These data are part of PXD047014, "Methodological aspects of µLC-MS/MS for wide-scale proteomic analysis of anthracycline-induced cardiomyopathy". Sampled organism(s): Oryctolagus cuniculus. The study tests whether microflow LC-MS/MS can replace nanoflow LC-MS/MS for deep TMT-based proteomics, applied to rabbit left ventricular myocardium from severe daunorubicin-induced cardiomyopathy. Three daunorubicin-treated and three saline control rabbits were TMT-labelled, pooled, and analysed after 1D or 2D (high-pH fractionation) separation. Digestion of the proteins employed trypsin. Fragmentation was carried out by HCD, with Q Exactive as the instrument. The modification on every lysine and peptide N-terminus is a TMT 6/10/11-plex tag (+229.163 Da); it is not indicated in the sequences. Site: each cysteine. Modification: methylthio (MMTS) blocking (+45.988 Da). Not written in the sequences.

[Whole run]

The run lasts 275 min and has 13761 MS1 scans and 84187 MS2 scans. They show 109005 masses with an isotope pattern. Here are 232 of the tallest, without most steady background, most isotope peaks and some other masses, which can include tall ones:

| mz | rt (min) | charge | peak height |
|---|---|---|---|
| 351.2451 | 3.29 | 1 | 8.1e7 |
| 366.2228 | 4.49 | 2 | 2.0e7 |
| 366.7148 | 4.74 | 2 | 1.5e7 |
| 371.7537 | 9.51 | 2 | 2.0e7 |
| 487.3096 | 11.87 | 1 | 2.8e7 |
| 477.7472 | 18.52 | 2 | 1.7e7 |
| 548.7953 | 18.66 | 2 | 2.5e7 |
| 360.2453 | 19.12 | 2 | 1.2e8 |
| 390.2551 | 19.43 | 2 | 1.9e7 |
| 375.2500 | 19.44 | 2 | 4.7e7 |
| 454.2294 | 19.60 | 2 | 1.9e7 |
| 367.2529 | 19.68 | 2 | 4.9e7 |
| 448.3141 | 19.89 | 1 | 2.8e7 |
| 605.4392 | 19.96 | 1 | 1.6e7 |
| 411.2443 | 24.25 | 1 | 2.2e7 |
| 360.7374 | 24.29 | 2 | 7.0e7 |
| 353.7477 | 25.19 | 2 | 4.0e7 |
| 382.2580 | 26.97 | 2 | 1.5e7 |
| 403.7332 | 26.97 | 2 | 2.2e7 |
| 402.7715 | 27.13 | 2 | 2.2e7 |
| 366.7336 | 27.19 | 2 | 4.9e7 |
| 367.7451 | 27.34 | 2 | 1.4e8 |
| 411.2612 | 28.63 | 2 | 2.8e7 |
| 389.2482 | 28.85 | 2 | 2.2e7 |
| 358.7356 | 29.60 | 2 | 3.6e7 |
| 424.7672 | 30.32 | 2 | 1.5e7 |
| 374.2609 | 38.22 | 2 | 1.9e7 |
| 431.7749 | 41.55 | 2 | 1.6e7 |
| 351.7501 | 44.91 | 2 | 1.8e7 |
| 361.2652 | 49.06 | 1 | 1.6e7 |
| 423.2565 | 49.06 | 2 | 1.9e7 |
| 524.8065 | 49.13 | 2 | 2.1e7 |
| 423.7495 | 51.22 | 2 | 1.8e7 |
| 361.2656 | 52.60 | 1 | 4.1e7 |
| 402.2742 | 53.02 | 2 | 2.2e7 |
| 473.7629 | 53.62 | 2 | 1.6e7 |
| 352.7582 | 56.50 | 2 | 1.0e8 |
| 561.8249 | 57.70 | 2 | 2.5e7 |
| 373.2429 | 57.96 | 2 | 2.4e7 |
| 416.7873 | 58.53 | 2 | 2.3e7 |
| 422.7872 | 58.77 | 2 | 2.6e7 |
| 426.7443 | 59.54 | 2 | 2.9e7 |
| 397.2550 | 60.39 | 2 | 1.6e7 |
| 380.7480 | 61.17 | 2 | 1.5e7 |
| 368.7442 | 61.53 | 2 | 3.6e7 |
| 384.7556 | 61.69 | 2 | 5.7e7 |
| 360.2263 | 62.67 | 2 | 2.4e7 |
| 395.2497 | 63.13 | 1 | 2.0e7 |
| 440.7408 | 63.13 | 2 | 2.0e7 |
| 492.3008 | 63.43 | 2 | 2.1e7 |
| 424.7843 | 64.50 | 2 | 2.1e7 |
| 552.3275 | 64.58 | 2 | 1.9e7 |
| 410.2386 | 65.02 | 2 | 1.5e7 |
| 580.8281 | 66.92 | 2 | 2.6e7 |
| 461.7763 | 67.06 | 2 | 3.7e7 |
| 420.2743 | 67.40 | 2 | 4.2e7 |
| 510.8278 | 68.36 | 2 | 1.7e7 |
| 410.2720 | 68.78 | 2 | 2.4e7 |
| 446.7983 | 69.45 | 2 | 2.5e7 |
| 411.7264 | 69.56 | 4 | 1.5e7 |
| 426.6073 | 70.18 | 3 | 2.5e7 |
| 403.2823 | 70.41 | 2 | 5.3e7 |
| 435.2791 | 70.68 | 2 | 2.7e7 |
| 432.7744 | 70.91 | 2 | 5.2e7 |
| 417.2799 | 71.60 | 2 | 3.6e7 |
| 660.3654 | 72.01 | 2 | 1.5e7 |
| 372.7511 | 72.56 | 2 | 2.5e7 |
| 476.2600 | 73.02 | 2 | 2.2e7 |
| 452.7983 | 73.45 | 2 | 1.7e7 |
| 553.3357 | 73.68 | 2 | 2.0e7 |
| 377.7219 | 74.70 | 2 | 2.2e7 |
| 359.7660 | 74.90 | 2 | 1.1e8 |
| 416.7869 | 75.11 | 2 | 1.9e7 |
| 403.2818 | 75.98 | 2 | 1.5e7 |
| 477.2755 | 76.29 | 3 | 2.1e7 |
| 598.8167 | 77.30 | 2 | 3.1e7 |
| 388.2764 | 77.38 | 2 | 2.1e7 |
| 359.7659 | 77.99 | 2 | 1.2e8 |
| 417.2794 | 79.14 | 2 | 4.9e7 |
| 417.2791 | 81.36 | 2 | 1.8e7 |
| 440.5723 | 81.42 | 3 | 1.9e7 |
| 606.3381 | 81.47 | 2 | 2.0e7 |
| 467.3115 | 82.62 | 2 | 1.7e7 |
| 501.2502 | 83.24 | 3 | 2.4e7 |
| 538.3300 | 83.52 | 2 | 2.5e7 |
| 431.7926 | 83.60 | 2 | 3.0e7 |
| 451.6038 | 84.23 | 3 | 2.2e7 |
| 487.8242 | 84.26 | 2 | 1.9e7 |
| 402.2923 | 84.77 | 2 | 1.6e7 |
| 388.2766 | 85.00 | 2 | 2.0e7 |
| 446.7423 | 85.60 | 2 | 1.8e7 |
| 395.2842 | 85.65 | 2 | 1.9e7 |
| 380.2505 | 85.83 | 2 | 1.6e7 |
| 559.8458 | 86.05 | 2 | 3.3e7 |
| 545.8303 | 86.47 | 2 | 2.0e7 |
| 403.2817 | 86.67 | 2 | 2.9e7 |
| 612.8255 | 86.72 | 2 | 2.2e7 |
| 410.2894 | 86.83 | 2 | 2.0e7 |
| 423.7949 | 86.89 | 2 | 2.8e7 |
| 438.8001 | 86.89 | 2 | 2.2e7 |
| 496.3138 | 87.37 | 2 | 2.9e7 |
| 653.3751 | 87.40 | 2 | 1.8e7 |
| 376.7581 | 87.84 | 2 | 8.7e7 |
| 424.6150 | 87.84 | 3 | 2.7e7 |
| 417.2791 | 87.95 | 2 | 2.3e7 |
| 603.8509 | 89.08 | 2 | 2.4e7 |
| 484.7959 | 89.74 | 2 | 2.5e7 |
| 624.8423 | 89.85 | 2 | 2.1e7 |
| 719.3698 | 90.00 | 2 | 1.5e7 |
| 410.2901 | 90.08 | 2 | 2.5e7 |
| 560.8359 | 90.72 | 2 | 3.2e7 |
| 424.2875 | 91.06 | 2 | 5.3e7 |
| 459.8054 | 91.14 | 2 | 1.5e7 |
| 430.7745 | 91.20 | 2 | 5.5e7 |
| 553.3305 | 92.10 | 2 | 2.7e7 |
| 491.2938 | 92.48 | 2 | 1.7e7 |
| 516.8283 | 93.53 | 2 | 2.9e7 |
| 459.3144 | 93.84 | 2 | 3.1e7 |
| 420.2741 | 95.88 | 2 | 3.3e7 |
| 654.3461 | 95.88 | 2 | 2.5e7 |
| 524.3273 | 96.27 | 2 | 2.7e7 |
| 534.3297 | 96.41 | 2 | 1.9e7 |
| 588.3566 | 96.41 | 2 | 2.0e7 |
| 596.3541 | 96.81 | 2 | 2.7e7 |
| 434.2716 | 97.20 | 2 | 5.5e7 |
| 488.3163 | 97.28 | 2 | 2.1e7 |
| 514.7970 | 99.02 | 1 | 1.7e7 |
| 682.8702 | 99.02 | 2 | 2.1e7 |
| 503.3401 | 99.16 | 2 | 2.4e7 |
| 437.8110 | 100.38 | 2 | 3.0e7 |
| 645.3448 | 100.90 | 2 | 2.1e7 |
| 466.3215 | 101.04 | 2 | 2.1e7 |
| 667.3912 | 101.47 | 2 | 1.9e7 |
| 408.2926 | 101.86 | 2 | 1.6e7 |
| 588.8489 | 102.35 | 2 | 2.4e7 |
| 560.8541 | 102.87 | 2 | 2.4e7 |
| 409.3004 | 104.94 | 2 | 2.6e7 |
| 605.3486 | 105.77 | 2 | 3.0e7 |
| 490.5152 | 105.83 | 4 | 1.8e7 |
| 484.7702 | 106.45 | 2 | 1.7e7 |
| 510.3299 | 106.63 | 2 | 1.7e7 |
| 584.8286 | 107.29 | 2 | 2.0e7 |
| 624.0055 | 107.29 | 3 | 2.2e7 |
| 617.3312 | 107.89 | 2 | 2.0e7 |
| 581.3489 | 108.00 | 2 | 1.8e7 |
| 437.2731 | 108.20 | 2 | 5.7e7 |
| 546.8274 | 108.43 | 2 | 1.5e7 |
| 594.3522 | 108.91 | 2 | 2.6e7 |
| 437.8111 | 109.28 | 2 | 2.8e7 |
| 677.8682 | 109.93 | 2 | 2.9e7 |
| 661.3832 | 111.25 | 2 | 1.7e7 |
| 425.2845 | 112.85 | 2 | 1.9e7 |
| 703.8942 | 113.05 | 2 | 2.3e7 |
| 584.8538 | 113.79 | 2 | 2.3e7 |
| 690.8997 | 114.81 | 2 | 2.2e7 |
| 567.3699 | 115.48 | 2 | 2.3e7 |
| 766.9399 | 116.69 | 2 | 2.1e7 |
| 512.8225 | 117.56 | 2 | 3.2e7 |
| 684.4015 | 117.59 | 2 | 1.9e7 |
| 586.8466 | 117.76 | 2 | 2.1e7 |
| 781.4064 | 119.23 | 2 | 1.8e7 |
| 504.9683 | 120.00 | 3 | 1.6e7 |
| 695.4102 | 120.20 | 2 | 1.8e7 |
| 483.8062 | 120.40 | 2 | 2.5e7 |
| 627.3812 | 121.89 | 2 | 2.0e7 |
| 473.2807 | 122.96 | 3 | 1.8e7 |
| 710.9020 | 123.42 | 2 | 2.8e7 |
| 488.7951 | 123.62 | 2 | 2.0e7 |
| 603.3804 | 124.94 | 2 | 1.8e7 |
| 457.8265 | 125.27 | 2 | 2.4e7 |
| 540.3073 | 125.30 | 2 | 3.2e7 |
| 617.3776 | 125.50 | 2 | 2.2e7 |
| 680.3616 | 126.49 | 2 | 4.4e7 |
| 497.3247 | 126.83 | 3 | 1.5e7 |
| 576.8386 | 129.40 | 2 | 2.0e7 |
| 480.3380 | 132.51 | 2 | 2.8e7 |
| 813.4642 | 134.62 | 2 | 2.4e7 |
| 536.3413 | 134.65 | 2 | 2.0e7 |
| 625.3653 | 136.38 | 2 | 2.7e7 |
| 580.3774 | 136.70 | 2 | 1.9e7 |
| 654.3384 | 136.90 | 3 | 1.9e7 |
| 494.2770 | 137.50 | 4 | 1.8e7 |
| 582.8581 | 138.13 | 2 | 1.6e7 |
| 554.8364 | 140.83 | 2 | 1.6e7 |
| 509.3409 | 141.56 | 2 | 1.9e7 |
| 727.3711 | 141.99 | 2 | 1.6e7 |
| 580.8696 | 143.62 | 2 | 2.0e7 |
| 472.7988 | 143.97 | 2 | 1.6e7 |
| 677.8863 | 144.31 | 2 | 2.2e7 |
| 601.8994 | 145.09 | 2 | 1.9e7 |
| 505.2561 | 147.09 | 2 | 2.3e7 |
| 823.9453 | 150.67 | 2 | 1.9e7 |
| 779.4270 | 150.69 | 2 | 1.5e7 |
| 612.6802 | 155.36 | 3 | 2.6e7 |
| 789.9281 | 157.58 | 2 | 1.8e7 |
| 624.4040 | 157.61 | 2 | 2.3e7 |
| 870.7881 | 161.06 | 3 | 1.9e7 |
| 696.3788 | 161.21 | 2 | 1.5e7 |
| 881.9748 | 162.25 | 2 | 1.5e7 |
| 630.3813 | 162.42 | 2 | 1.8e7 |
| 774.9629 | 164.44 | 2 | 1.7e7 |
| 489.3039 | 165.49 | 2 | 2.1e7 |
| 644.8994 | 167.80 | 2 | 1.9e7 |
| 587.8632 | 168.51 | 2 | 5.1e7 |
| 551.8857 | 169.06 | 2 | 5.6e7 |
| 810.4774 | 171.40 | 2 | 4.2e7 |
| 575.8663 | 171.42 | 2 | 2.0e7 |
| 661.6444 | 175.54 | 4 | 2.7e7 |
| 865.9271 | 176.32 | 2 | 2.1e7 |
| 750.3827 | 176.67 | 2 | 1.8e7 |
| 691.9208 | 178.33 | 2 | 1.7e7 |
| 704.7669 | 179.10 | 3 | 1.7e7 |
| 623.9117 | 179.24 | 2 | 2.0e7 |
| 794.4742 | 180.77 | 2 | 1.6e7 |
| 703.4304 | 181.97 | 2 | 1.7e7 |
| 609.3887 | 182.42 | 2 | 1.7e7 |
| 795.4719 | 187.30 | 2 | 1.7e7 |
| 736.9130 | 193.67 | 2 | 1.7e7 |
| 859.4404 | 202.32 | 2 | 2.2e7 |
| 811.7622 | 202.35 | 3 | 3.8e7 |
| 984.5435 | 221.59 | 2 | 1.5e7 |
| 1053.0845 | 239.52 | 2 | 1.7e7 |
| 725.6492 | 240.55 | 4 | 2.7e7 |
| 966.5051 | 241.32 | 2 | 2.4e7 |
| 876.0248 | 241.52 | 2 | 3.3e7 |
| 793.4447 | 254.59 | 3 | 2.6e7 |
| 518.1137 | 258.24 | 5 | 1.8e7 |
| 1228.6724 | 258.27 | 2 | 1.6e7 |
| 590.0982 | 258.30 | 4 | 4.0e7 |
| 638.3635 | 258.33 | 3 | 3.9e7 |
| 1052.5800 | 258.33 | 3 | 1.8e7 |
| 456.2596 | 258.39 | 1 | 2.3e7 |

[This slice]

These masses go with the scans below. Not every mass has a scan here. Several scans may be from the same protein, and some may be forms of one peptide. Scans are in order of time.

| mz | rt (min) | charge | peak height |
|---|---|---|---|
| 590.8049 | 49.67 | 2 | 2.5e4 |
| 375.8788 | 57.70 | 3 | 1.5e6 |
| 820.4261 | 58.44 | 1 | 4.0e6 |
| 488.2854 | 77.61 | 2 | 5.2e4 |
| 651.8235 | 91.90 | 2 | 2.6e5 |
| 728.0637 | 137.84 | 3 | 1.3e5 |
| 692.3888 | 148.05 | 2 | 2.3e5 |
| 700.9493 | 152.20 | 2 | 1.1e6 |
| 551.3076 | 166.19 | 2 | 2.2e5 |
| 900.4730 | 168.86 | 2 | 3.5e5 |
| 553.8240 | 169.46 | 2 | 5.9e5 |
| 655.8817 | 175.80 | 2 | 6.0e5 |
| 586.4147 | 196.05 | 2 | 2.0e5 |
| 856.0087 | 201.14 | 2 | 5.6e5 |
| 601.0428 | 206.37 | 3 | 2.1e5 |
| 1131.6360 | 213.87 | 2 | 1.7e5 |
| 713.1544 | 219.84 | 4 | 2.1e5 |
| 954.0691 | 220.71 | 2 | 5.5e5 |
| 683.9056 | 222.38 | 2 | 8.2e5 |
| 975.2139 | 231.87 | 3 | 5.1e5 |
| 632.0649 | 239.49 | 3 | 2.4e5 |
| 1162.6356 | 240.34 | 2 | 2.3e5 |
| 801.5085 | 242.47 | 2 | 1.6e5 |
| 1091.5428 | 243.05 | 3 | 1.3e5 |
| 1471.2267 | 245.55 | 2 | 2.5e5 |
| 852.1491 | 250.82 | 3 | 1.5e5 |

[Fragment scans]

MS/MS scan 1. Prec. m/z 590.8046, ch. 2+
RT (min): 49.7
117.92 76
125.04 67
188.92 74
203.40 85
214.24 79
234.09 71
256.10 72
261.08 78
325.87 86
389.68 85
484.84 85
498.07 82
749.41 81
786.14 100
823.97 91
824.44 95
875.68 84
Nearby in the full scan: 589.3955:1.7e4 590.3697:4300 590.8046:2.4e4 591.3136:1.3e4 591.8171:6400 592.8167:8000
Potential peptides: none found

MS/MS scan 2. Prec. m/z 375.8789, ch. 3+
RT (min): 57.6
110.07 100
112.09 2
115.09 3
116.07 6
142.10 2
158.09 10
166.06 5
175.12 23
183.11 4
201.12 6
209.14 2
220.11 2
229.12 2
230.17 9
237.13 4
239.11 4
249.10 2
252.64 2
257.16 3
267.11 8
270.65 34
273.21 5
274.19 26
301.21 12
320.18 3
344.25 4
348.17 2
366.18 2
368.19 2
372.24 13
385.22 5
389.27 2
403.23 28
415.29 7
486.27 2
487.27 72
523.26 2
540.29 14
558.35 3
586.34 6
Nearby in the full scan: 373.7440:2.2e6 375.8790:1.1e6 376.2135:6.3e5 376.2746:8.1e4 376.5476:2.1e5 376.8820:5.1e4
Potential peptides:
  AADVHEVR 0.99
From: Pyruvate kinase PKM (PKM, P11974)
Matched peaks: H immonium 110.07 | R-NH3 immonium 112.09 | y1-NH3+ 158.09 | y1+ 175.12 | int. EV-CO 201.12 | int. VH-CO 209.14 | int. EV 229.12 | cleaved tag 230.17 | int. VH 237.13 | int. HE-CO 239.11 | int. HE-H2O 249.10 | y2-NH3+ 257.16 | int. HE 267.11 | y4++ 270.65 | a1+ 273.21 | y2+ 274.19 | b1+ 301.21 | y5++ 320.18 | a2+ 344.25 | int. VHE-H2O 348.17 | int. VHE 366.18 | b2+ 372.24 | y3-H2O+ 385.22 | y3+ 403.23 | b3+ 487.27 | y4-NH3+ 523.26 | y4+ 540.29 | a4+ 558.35 | b4+ 586.34

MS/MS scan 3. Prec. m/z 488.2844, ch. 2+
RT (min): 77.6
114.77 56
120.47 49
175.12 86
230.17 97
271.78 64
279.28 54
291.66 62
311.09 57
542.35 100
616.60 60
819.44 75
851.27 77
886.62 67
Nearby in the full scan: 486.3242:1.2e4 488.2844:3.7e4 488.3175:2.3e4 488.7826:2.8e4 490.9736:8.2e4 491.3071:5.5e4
Potential peptides: no confident match

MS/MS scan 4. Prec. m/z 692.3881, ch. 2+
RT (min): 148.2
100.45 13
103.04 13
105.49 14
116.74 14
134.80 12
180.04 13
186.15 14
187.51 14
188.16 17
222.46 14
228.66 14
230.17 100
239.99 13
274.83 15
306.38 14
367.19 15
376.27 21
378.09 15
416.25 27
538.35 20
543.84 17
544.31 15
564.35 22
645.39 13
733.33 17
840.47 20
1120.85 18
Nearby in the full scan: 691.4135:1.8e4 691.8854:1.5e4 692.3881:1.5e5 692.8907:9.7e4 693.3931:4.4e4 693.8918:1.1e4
Potential peptides:
  WQFESTK 0.55
  none of these 0.45
From: NADH-ubiquinone oxidoreductase chain 2 (MT-ND2, O79428), if the peptide is right
Matched peaks: cleaved tag 230.17 | y1+ 376.27 | b1+ 416.25 | b2+ 544.31 | y3+ 564.35 | y5+ 840.47

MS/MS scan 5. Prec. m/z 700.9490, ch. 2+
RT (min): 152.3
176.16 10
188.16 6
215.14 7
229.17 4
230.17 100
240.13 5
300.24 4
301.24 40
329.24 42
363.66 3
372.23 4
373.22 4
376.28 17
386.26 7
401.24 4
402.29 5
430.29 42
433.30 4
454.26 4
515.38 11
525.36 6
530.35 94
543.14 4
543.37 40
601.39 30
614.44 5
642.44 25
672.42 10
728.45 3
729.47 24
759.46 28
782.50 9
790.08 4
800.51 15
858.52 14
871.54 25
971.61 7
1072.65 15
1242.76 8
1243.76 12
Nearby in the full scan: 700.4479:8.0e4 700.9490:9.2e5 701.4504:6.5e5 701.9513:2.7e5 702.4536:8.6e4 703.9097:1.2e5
Potential peptides:
  VTLVSAAPGK 0.99
From: Acyl-coenzyme A thioesterase 13 (G1T641)
Matched peaks: int. TL 215.14 | cleaved tag 230.17 | int. AAP 240.13 | a1+ 301.24 | b1+ 329.24 | y1+ 376.28 | int. TLVS 401.24 | a2+ 402.29 | b2+ 430.29 | y2+ 433.30 | a3+ 515.38 | b3-H2O+ 525.36 | y3+ 530.35 | b3+ 543.37 | y4+ 601.39 | a4+ 614.44 | b4+ 642.44 | y5+ 672.42 | b5+ 729.47 | y6+ 759.46 | b6-H2O+ 782.50 | b6+ 800.51 | y7+ 858.52 | b7+ 871.54 | y8+ 971.61 | y9+ 1072.65

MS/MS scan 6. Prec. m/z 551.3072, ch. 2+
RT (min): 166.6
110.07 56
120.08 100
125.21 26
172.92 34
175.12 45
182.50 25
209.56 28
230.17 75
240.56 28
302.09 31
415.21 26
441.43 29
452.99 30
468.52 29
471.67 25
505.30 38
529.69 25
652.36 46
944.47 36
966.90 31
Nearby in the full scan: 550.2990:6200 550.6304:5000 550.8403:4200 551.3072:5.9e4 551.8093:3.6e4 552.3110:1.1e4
Potential peptides: unknown

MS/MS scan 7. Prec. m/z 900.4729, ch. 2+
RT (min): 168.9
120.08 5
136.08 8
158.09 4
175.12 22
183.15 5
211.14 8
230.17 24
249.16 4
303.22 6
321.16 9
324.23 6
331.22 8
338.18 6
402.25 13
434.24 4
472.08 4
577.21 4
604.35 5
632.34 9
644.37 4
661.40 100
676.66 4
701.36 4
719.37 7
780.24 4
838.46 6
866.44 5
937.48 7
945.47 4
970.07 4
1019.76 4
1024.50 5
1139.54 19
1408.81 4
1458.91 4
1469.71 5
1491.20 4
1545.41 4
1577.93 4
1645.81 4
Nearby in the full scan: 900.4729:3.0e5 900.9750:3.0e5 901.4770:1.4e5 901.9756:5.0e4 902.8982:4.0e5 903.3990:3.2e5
Potential peptides:
  TATESFASDPILYR 0.99
From: Pyruvate kinase PKM (PKM, P11974)
Matched peaks: F immonium 120.08 | Y immonium 136.08 | y1-NH3+ 158.09 | y1+ 175.12 | int. PI-CO 183.15 | int. PI 211.14 | cleaved tag 230.17 | a1+ 303.22 | y2-NH3+ 321.16 | int. PIL 324.23 | b1+ 331.22 | y2+ 338.18 | b2+ 402.25 | y3-NH3+ 434.24 | a4+ 604.35 | b4+ 632.34 | y5-NH3+ 644.37 | y5+ 661.40 | b5-H2O+ 701.36 | b5+ 719.37 | b6+ 866.44 | b7+ 937.48 | b8+ 1024.50 | b9+ 1139.54 | y13+ 1469.71

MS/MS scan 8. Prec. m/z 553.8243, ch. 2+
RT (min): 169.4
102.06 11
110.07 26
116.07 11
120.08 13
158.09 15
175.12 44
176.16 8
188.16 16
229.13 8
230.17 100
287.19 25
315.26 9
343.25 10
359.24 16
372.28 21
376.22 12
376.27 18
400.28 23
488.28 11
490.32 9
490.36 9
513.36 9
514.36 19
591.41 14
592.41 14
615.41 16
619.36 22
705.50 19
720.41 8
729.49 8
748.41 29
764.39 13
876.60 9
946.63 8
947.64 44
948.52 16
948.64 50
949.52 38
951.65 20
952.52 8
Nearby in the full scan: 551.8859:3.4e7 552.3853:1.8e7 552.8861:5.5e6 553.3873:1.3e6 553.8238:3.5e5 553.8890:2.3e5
Potential peptides:
  LFEELAR 0.98
From: Pyruvate kinase PKM (PKM, P11974)
Matched peaks: E immonium 102.06 | F immonium 120.08 | y1-NH3+ 158.09 | y1+ 175.12 | y2-NH3+ 229.13 | cleaved tag 230.17 | a1+ 315.26 | b1+ 343.25 | y3+ 359.24 | y4+ 488.28 | b2+ 490.32 | b3+ 619.36 | a4+ 720.41 | b4+ 748.41 | y6+ 764.39

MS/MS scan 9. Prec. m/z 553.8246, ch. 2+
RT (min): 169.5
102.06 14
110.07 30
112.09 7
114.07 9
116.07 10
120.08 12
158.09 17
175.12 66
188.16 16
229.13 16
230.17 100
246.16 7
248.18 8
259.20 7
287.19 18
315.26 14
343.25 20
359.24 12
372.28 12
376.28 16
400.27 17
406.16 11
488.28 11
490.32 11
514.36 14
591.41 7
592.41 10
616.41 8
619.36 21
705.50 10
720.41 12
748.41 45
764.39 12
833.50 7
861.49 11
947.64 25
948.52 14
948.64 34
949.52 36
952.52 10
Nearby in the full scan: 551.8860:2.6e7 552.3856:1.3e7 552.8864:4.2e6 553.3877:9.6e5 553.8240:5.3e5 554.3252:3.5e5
The same precursor as scan 8 and at about the same time. Recurring here: that scan's b1+, b2+, b3+, b4+, y1+, y3+, y4+ and y6+.
Potential peptides:
  LFEELAR 0.99
From: Pyruvate kinase PKM (PKM, P11974)
Matched peaks: E immonium 102.06 | R-NH3 immonium 112.09 | F immonium 120.08 | y1-NH3+ 158.09 | y1+ 175.12 | y2-NH3+ 229.13 | cleaved tag 230.17 | y2+ 246.16 | a1+ 315.26 | b1+ 343.25 | y3+ 359.24 | int. FEE 406.16 | y4+ 488.28 | b2+ 490.32 | b3+ 619.36 | a4+ 720.41 | b4+ 748.41 | y6+ 764.39 | a5+ 833.50 | b5+ 861.49

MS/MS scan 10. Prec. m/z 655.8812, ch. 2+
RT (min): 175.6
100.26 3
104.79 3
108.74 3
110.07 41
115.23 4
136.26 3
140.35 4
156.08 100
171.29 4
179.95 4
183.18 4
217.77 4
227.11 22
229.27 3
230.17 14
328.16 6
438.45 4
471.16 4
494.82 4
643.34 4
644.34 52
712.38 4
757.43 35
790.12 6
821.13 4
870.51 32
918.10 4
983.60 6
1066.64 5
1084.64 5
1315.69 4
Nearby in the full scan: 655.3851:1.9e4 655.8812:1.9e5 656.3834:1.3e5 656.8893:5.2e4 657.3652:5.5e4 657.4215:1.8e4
Potential peptides:
  IGEDILITAH 0.99
From: Acyl-coenzyme A thioesterase 13 (G1T641)
Matched peaks: H immonium 110.07 | y1+ 156.08 | y2+ 227.11 | cleaved tag 230.17 | y3+ 328.16 | b4+ 644.34 | b5+ 757.43 | b6+ 870.51 | b7+ 983.60 | b8-H2O+ 1066.64 | b8+ 1084.64

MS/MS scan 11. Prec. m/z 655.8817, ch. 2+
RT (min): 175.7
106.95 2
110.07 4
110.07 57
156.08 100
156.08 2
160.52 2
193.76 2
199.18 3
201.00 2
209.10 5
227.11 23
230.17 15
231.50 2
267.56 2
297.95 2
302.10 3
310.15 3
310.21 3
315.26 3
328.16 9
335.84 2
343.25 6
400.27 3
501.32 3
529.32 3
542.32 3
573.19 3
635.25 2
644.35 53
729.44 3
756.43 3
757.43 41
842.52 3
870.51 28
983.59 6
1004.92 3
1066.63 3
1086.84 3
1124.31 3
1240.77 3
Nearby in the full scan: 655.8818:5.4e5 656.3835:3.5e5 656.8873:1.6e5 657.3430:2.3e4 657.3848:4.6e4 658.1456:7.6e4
Same precursor as scan 10 and at about the same time. Recurring here: scan 10's b4+, b5+, b6+, b7+, y1+, y2+ and y3+.
Potential peptides:
  IGEDILITAH 0.99
From: Acyl-coenzyme A thioesterase 13 (G1T641)
Matched peaks: H immonium 110.07 | y1+ 156.08 | y2-H2O+ 209.10 | y2+ 227.11 | cleaved tag 230.17 | int. GED 302.10 | y3-H2O+ 310.15 | a1+ 315.26 | y3+ 328.16 | b1+ 343.25 | b2+ 400.27 | a3+ 501.32 | b3+ 529.32 | b4+ 644.35 | a5+ 729.44 | b5+ 757.43 | a6+ 842.52 | b6+ 870.51 | b7+ 983.59 | b8-H2O+ 1066.63

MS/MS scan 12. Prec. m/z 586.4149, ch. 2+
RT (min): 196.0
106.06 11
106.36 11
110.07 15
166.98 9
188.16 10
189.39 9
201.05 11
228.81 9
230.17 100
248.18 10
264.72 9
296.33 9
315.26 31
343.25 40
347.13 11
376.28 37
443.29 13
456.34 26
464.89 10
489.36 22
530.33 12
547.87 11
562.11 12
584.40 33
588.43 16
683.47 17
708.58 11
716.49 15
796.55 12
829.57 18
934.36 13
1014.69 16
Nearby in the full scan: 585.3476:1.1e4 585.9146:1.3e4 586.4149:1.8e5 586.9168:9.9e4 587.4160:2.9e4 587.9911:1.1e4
Potential peptides:
  IIGAVLK 0.95
From: Olfactory receptor (OR6N2, G1TIU9)
Matched peaks: cleaved tag 230.17 | a1+ 315.26 | b1+ 343.25 | y1+ 376.28 | b2+ 456.34 | y2+ 489.36 | b4+ 584.40 | y3+ 588.43 | b5+ 683.47 | y5+ 716.49 | b6+ 796.55 | y6+ 829.57

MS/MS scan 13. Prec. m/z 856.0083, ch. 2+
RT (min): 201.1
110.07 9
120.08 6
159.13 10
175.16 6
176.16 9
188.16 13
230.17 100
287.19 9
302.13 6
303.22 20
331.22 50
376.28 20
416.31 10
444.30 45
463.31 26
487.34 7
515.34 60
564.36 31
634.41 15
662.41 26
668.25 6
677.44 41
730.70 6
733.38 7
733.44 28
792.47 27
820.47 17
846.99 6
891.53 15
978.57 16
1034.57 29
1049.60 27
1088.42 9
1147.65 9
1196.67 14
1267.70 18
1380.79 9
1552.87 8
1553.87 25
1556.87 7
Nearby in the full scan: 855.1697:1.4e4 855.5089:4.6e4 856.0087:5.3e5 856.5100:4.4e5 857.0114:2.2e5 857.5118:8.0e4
Potential peptides:
  TLAFASVDLTSK 0.99
From: Acyl-coenzyme A thioesterase 13 (G1T641)
Matched peaks: F immonium 120.08 | cleaved tag 230.17 | int. SVD 302.13 | a1+ 303.22 | b1+ 331.22 | y1+ 376.28 | a2+ 416.31 | b2+ 444.30 | y2+ 463.31 | a3+ 487.34 | b3+ 515.34 | y3+ 564.36 | a4+ 634.41 | b4+ 662.41 | y4+ 677.44 | b5+ 733.44 | y5+ 792.47 | b6+ 820.47 | prec-H2O++ 846.99 | y6+ 891.53 | y7+ 978.57 | b8+ 1034.57 | y8+ 1049.60 | b9+ 1147.65 | y9+ 1196.67 | y10+ 1267.70 | y11+ 1380.79

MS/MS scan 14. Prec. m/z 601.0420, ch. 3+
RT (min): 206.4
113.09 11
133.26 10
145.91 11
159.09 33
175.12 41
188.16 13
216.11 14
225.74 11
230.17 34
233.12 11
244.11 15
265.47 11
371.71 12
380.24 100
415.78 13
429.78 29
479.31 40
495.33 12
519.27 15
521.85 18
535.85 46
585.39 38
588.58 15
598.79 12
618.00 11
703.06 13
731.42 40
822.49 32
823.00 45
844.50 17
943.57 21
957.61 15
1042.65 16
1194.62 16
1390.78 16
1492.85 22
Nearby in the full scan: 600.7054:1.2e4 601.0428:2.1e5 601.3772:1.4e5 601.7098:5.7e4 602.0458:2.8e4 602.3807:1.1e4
Potential peptides:
  KGDVVIVLTGWR 0.99
From: Pyruvate kinase PKM (PKM, P11974)
Matched peaks: W immonium 159.09 | y1+ 175.12 | int. GW-CO 216.11 | cleaved tag 230.17 | int. GW 244.11 | b3++ 380.24 | b4++ 429.78 | b5++ 479.31 | y4+ 519.27 | b6++ 535.85 | b7++ 585.39 | y6+ 731.42 | y7+ 844.50 | y8+ 943.57 | b5+ 957.61 | y9+ 1042.65

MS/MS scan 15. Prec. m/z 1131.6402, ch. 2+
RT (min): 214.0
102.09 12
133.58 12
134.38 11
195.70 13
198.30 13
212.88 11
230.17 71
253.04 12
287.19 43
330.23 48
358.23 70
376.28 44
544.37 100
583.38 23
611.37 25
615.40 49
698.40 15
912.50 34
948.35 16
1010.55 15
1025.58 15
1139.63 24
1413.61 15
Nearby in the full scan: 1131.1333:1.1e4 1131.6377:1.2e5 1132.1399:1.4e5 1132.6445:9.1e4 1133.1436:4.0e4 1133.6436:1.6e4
Potential peptides:
  GAPGVSVDLNITYMAPAK 0.99
From: Acyl-coenzyme A thioesterase 13 (G1T641)
Matched peaks: cleaved tag 230.17 | b1+ 287.19 | a2+ 330.23 | b2+ 358.23 | y1+ 376.28 | y3+ 544.37 | a5+ 583.38 | b5+ 611.37 | y4+ 615.40 | b6+ 698.40 | b8+ 912.50 | y7+ 1010.55 | b9+ 1025.58 | b10+ 1139.63

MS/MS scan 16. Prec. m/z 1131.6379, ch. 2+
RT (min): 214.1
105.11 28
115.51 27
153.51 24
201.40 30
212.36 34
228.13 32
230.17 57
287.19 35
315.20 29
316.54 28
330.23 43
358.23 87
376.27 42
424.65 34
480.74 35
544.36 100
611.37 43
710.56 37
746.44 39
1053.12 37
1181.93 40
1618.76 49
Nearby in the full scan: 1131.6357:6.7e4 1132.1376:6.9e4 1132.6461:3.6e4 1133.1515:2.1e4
Same precursor as scan 15 and at about the same time. The peaks in common include that scan's b1+, b2+, b5+, y1+ and y3+.
Potential peptides:
  GAPGVSVDLNITYMAPAK 0.90
From: Acyl-coenzyme A thioesterase 13 (G1T641)
Matched peaks: cleaved tag 230.17 | b1+ 287.19 | a2+ 330.23 | b2+ 358.23 | y1+ 376.27 | y3+ 544.36 | b5+ 611.37 | y5+ 746.44

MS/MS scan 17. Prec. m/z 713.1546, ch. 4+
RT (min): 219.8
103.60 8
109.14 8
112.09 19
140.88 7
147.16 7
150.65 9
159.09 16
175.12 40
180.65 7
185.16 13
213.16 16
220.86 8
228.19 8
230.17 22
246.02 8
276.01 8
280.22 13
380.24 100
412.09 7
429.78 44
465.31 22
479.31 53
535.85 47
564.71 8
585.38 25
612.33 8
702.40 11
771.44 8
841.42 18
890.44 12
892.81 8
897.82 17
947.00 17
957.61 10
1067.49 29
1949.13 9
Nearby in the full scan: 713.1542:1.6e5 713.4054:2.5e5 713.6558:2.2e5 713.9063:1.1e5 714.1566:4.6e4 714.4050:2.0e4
Compared with scan 14, this peptide measures about 1048.49 Da heavier. Recurring here: scan 14's b3++, b4++, b5+, b5++, b6++, b7++ and y1+.
Potential peptides:
  KGDVVIVLTGWRPGSGFTNTMR 0.90
From: Pyruvate kinase PKM (PKM, P11974)
Matched peaks: R-NH3 immonium 112.09 | W immonium 159.09 | y1+ 175.12 | int. VI-CO 185.16 | int. VI 213.16 | cleaved tag 230.17 | b3++ 380.24 | b4++ 429.78 | b5++ 479.31 | b6++ 535.85 | b7++ 585.38 | y16++ 890.44 | y17++ 947.00 | b5+ 957.61 | y10+ 1067.49

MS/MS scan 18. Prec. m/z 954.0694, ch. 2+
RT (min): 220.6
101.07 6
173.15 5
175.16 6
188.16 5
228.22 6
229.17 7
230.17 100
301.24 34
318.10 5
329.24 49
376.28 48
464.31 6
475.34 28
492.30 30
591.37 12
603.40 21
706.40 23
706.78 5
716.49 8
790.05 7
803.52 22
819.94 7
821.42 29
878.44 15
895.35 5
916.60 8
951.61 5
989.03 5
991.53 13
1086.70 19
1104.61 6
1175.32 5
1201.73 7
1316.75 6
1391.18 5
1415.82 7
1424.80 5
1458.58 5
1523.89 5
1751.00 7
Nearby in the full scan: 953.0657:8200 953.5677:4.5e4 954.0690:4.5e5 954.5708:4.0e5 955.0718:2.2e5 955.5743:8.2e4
Potential peptides:
  VYVDDGLISLQVK 0.99
From: Pyruvate kinase PKM (PKM, P11974)
Matched peaks: Q immonium 101.07 | cleaved tag 230.17 | a1+ 301.24 | b1+ 329.24 | y1+ 376.28 | a2+ 464.31 | y2+ 475.34 | b2+ 492.30 | b3+ 591.37 | y3+ 603.40 | b4+ 706.40 | y4+ 716.49 | y5+ 803.52 | b5+ 821.42 | b6+ 878.44 | y6+ 916.60 | b7+ 991.53 | y8+ 1086.70 | b8+ 1104.61 | y9+ 1201.73 | y10+ 1316.75 | y11+ 1415.82

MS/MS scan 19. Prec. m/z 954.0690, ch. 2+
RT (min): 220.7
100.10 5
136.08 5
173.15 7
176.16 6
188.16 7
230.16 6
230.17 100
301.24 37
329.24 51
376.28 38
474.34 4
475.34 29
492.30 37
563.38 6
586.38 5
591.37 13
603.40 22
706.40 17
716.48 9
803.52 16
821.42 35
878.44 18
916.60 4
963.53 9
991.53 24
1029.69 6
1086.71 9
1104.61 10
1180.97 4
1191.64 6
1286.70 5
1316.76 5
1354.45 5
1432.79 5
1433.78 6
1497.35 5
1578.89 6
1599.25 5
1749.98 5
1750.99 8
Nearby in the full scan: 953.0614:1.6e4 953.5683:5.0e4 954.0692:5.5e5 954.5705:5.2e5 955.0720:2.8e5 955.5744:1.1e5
The same precursor as scan 18 and at about the same time. The peaks in common include scan 18's y1+, y2+, y3+, y4+, y5+, y6+, y8+ and y10+.
Potential peptides:
  VYVDDGLISLQVK 0.99
From: Pyruvate kinase PKM (PKM, P11974)
Matched peaks: Y immonium 136.08 | cleaved tag 230.17 | a1+ 301.24 | b1+ 329.24 | y1+ 376.28 | y2+ 475.34 | b2+ 492.30 | a3+ 563.38 | y3-NH3+ 586.38 | b3+ 591.37 | y3+ 603.40 | b4+ 706.40 | y4+ 716.48 | y5+ 803.52 | b5+ 821.42 | b6+ 878.44 | y6+ 916.60 | a7+ 963.53 | b7+ 991.53 | y7+ 1029.69 | y8+ 1086.71 | b8+ 1104.61 | b9+ 1191.64 | b10-H2O+ 1286.70 | y10+ 1316.76 | b11+ 1432.79 | y12+ 1578.89

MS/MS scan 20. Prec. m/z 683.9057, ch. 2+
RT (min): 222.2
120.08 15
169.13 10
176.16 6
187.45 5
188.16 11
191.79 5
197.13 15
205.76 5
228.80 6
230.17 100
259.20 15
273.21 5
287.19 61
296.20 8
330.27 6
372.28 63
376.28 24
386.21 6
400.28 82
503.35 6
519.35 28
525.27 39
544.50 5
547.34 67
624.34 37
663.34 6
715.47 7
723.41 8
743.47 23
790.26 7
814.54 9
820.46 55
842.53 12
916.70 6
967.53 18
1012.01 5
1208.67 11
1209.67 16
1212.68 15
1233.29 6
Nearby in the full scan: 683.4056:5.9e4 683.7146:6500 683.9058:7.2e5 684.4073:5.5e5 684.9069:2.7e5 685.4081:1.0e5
Potential peptides:
  GIFPVVCK 0.99
From: Pyruvate kinase PKM (PKM, P11974)
Matched peaks: F immonium 120.08 | int. PV-CO 169.13 | int. PV 197.13 | cleaved tag 230.17 | a1+ 259.20 | b1+ 287.19 | int. PVV 296.20 | a2+ 372.28 | y1+ 376.28 | b2+ 400.28 | a3+ 519.35 | y2+ 525.27 | b3+ 547.34 | y3+ 624.34 | a5+ 715.47 | y4+ 723.41 | b5+ 743.47 | a6+ 814.54 | y5+ 820.46 | b6+ 842.53 | y6+ 967.53

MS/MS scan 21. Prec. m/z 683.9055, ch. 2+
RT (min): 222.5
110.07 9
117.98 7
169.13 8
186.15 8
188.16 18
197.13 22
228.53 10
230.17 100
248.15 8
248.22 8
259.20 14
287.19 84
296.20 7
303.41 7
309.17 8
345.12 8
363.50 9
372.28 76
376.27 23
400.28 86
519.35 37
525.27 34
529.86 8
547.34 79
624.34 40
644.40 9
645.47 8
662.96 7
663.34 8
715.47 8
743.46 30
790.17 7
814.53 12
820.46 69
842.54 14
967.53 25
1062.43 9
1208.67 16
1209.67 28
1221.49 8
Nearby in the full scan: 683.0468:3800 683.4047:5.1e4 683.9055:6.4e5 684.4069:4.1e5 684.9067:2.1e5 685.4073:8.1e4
Same precursor as scan 20 and at about the same time. The peaks in common include that scan's b3+, b5+, b6+, y1+, y2+, y3+, y5+ and y6+.
Potential peptides:
  GIFPVVCK 0.99
From: Pyruvate kinase PKM (PKM, P11974)
Matched peaks: int. PV-CO 169.13 | int. PV 197.13 | cleaved tag 230.17 | a1+ 259.20 | b1+ 287.19 | int. PVV 296.20 | a2+ 372.28 | y1+ 376.27 | b2+ 400.28 | a3+ 519.35 | y2+ 525.27 | b3+ 547.34 | y3+ 624.34 | b4+ 644.40 | a5+ 715.47 | b5+ 743.46 | a6+ 814.53 | y5+ 820.46 | b6+ 842.54 | y6+ 967.53

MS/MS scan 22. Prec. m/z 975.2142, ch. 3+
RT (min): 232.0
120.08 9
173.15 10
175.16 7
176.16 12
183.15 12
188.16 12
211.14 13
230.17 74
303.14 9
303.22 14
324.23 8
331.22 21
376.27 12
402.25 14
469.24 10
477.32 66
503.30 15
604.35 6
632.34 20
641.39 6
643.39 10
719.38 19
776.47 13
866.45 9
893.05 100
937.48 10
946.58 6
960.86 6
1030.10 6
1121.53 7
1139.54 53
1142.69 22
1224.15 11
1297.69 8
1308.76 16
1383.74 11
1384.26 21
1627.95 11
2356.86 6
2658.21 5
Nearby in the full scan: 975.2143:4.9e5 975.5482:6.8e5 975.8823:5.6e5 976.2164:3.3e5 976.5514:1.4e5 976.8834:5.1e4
Relative to scan 7, the neutral mass is about 1123.69 Da heavier. Recurring here: scan 7's b1+, b2+, b4+, b5+, b6+, b7+ and b9+.
Potential peptides:
  TATESFASDPILYRPVAVALDTK 0.99
From: Pyruvate kinase PKM (PKM, P11974)
Matched peaks: F immonium 120.08 | int. PI-CO 183.15 | int. PI 211.14 | cleaved tag 230.17 | a1+ 303.22 | int. PIL 324.23 | b1+ 331.22 | y1+ 376.27 | b2+ 402.25 | y2+ 477.32 | b3+ 503.30 | a4+ 604.35 | b4+ 632.34 | y10-NH3++ 641.39 | int. PILYR 643.39 | b5+ 719.38 | y5+ 776.47 | b6+ 866.45 | y14++ 893.05 | b7+ 937.48 | y7+ 946.58 | b9-H2O+ 1121.53 | b9+ 1139.54 | y9+ 1142.69 | b21++ 1224.15

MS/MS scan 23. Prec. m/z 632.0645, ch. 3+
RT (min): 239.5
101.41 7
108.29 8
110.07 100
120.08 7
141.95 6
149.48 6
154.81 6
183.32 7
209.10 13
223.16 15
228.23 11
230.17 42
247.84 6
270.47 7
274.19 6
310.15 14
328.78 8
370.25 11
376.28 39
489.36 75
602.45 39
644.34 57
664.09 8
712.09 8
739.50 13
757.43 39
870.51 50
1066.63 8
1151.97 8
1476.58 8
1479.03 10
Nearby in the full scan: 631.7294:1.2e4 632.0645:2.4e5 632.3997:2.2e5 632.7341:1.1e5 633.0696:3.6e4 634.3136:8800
Against scan 11, this peptide measures about 583.42 Da heavier. Recurring here: scan 11's b4+, b5+ and b6+. Shifted by that mass: scan 11's y1+ to 739.50 (y4+ here).
Potential peptides:
  IGEDILITAHILK 0.99
From: Acyl-coenzyme A thioesterase 13 (G1T641)
Matched peaks: H immonium 110.07 | int. AH 209.10 | cleaved tag 230.17 | int. TAH 310.15 | y4++ 370.25 | y1+ 376.28 | y2+ 489.36 | y3+ 602.45 | b4+ 644.34 | y4+ 739.50 | b5+ 757.43 | b6+ 870.51 | b8-H2O+ 1066.63

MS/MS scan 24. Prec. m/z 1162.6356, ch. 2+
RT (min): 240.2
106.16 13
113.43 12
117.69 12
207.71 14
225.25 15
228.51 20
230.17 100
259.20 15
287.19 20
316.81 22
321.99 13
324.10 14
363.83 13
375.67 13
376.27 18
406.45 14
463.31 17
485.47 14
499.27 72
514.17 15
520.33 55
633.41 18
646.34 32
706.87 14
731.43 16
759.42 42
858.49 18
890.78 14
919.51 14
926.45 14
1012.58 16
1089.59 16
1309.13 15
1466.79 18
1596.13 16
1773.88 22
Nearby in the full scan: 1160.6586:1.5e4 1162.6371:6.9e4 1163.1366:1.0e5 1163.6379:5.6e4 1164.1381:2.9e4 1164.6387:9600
Potential peptides:
  GPDFLVTEVENGGFLGSK 0.99
From: Pyruvate kinase PKM (PKM, P11974)
Matched peaks: cleaved tag 230.17 | a1+ 259.20 | b1+ 287.19 | y1+ 376.27 | y2+ 463.31 | b3+ 499.27 | y3+ 520.33 | y4+ 633.41 | b4+ 646.34 | a5+ 731.43 | b5+ 759.42 | b6+ 858.49 | y12+ 1466.79

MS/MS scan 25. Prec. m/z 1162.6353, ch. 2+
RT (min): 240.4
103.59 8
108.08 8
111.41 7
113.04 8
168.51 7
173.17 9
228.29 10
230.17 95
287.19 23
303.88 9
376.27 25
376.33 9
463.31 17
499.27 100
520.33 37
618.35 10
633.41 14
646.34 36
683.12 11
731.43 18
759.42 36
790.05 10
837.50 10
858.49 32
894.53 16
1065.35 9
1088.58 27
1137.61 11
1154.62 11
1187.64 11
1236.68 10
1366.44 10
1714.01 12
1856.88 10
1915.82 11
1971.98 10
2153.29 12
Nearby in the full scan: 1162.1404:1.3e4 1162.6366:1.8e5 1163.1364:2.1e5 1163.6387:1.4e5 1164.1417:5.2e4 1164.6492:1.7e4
The same precursor as scan 24 and at about the same time. Recurring here: that scan's b3+, b4+, b5+, b6+, y1+, y2+, y3+ and y4+.
Potential peptides:
  GPDFLVTEVENGGFLGSK 0.99
From: Pyruvate kinase PKM (PKM, P11974)
Matched peaks: cleaved tag 230.17 | b1+ 287.19 | y1+ 376.27 | y2+ 463.31 | b3+ 499.27 | y3+ 520.33 | a4+ 618.35 | y4+ 633.41 | b4+ 646.34 | a5+ 731.43 | b5+ 759.42 | y6+ 837.50 | b6+ 858.49 | y7+ 894.53 | b8+ 1088.58 | y9+ 1137.61 | b9+ 1187.64 | y10+ 1236.68

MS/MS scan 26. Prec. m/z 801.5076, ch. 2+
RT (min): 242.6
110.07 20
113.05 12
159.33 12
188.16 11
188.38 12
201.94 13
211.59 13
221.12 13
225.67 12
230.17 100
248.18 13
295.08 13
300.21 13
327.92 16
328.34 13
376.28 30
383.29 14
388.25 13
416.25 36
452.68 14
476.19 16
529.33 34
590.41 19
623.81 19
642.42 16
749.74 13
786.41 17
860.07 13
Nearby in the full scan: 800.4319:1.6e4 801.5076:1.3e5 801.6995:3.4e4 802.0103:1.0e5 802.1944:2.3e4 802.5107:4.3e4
Potential peptides:
  WIIIQELTK 0.95
From: NADH-ubiquinone oxidoreductase chain 2 (MT-ND2, O79428)
Matched peaks: cleaved tag 230.17 | y1+ 376.28 | a1+ 388.25 | b1+ 416.25 | b2+ 529.33 | y3+ 590.41 | b3+ 642.42

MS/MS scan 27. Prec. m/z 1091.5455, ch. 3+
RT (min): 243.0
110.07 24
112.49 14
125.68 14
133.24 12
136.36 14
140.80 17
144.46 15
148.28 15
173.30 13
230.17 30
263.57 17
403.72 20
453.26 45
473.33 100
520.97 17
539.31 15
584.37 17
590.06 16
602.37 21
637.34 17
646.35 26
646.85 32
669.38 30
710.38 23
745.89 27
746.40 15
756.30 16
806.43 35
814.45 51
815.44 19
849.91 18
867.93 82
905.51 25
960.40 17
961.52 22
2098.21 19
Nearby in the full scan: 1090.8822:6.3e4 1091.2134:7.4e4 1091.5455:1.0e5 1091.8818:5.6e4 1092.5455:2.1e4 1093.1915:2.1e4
Potential peptides:
  LYYHVLGTDQAEDILCAEFPDEPK picked at isotope +2 0.90
From: Prolyl endopeptidase (PREP, A0A5F9D2C7)
Matched peaks: H immonium 110.07 | cleaved tag 230.17 | b4++ 403.72 | b5++ 453.26 | y2+ 473.33 | y3-H2O+ 584.37 | y3+ 602.37 | b9-H2O++ 637.34 | b9++ 646.35 | b9++ M+1 646.85 | b3+ 669.38 | b10++ 710.38 | b11++ 745.89 | b4+ 806.43 | y5+ 814.45 | b13++ 867.93 | b5+ 905.51 | y6+ 961.52

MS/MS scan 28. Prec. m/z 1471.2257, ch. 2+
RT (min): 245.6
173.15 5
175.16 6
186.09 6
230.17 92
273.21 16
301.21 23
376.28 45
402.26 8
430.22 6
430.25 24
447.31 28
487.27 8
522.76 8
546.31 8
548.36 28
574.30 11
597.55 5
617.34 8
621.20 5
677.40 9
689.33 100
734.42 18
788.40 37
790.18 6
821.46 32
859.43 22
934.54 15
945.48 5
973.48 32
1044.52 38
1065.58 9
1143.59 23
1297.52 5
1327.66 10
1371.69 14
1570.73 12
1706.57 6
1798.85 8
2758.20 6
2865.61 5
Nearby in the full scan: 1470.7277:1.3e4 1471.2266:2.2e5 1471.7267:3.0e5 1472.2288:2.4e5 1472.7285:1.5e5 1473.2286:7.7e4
Potential peptides:
  AEGSDVANAVLDGADCIMLSGETAK 0.99
From: Pyruvate kinase PKM (PKM, P11974)
Matched peaks: int. AN 186.09 | cleaved tag 230.17 | a1+ 273.21 | b1+ 301.21 | y1+ 376.28 | a2+ 402.26 | b2+ 430.25 | y2+ 447.31 | b3+ 487.27 | a4+ 546.31 | y3+ 548.36 | b4+ 574.30 | y4+ 677.40 | b5+ 689.33 | y5+ 734.42 | b6+ 788.40 | y6+ 821.46 | b7+ 859.43 | y7+ 934.54 | a8+ 945.48 | b8+ 973.48 | b9+ 1044.52 | y8+ 1065.58 | b10+ 1143.59 | y10+ 1327.66 | b12+ 1371.69 | y15+ 1798.85

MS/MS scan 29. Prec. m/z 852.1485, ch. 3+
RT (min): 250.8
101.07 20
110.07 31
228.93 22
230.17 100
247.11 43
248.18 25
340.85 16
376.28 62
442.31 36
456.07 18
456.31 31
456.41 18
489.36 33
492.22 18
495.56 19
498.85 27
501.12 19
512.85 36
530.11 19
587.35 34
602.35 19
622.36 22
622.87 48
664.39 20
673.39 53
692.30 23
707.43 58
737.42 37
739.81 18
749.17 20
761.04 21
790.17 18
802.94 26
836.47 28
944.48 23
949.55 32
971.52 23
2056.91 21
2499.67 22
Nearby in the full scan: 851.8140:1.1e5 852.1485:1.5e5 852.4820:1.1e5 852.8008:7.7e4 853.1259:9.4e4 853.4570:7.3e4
Potential peptides:
  AGKPVICATQMLESMIK picked at isotope +1 0.99
From: Pyruvate kinase PKM (PKM, P11974)
Matched peaks: Q immonium 101.07 | cleaved tag 230.17 | y1+ 376.28 | b5++ 456.31 | y2+ 489.36 | b6++ 512.85 | b7++ 587.35 | b8++ 622.87 | b9-H2O++ 664.39 | b9++ 673.39 | y4+ 707.43 | b10++ 737.42 | b11++ 802.94 | y5+ 836.47 | y6+ 949.55

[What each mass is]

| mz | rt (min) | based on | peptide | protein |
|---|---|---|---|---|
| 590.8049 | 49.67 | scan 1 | unknown | - |
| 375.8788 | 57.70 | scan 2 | AADVHEVR | PKM |
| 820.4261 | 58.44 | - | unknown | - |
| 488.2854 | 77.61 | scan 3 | unknown | - |
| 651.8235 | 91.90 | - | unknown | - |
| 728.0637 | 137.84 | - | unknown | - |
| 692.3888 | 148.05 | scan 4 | WQFESTK (uncertain) | MT-ND2, if the peptide is right |
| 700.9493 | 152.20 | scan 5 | VTLVSAAPGK | Acyl-coenzyme A thioesterase 13 (G1T641) |
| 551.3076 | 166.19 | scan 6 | unknown | - |
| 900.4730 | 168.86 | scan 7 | TATESFASDPILYR | PKM |
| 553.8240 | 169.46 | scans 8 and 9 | LFEELAR | PKM |
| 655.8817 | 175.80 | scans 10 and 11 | IGEDILITAH | Acyl-coenzyme A thioesterase 13 (G1T641) |
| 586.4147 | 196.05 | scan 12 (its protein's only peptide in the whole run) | IIGAVLK | OR6N2 (rests on one peptide) |
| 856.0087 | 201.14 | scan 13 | TLAFASVDLTSK | Acyl-coenzyme A thioesterase 13 (G1T641) |
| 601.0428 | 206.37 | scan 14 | KGDVVIVLTGWR | PKM |
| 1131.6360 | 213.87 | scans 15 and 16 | GAPGVSVDLNITYMAPAK | Acyl-coenzyme A thioesterase 13 (G1T641) |
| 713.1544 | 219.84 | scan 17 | KGDVVIVLTGWRPGSGFTNTMR | PKM |
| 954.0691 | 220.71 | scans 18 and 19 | VYVDDGLISLQVK | PKM |
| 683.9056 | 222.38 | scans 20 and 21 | GIFPVVCK | PKM |
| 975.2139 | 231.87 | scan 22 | TATESFASDPILYRPVAVALDTK | PKM |
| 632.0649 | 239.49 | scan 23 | IGEDILITAHILK | Acyl-coenzyme A thioesterase 13 (G1T641) |
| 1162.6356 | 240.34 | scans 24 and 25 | GPDFLVTEVENGGFLGSK | PKM |
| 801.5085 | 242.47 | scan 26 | WIIIQELTK | MT-ND2 |
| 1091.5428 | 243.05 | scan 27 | LYYHVLGTDQAEDILCAEFPDEPK picked at isotope +2 | PREP |
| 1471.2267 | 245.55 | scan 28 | AEGSDVANAVLDGADCIMLSGETAK | PKM |
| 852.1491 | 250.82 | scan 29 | AGKPVICATQMLESMIK picked at isotope +1 | PKM |

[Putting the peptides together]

- Scans 2, 7, 8, 9, 14, 17, 18, 19, 20, 21, 22, 24, 25, 28 and 29: 11 peptides of Pyruvate kinase PKM (PKM, P11974). These scans cover residues 93-115, 174-186, 189-206, 248-255, 320-336, 343-367, 394-400, 468-475 and 505-526 of its 531 residues.
- Scans 5, 10, 11, 13, 15, 16 and 23: 5 peptides of Acyl-coenzyme A thioesterase 13 (G1T641). These scans cover residues 283-292, 333-363 and 367-378 of its 395 residues.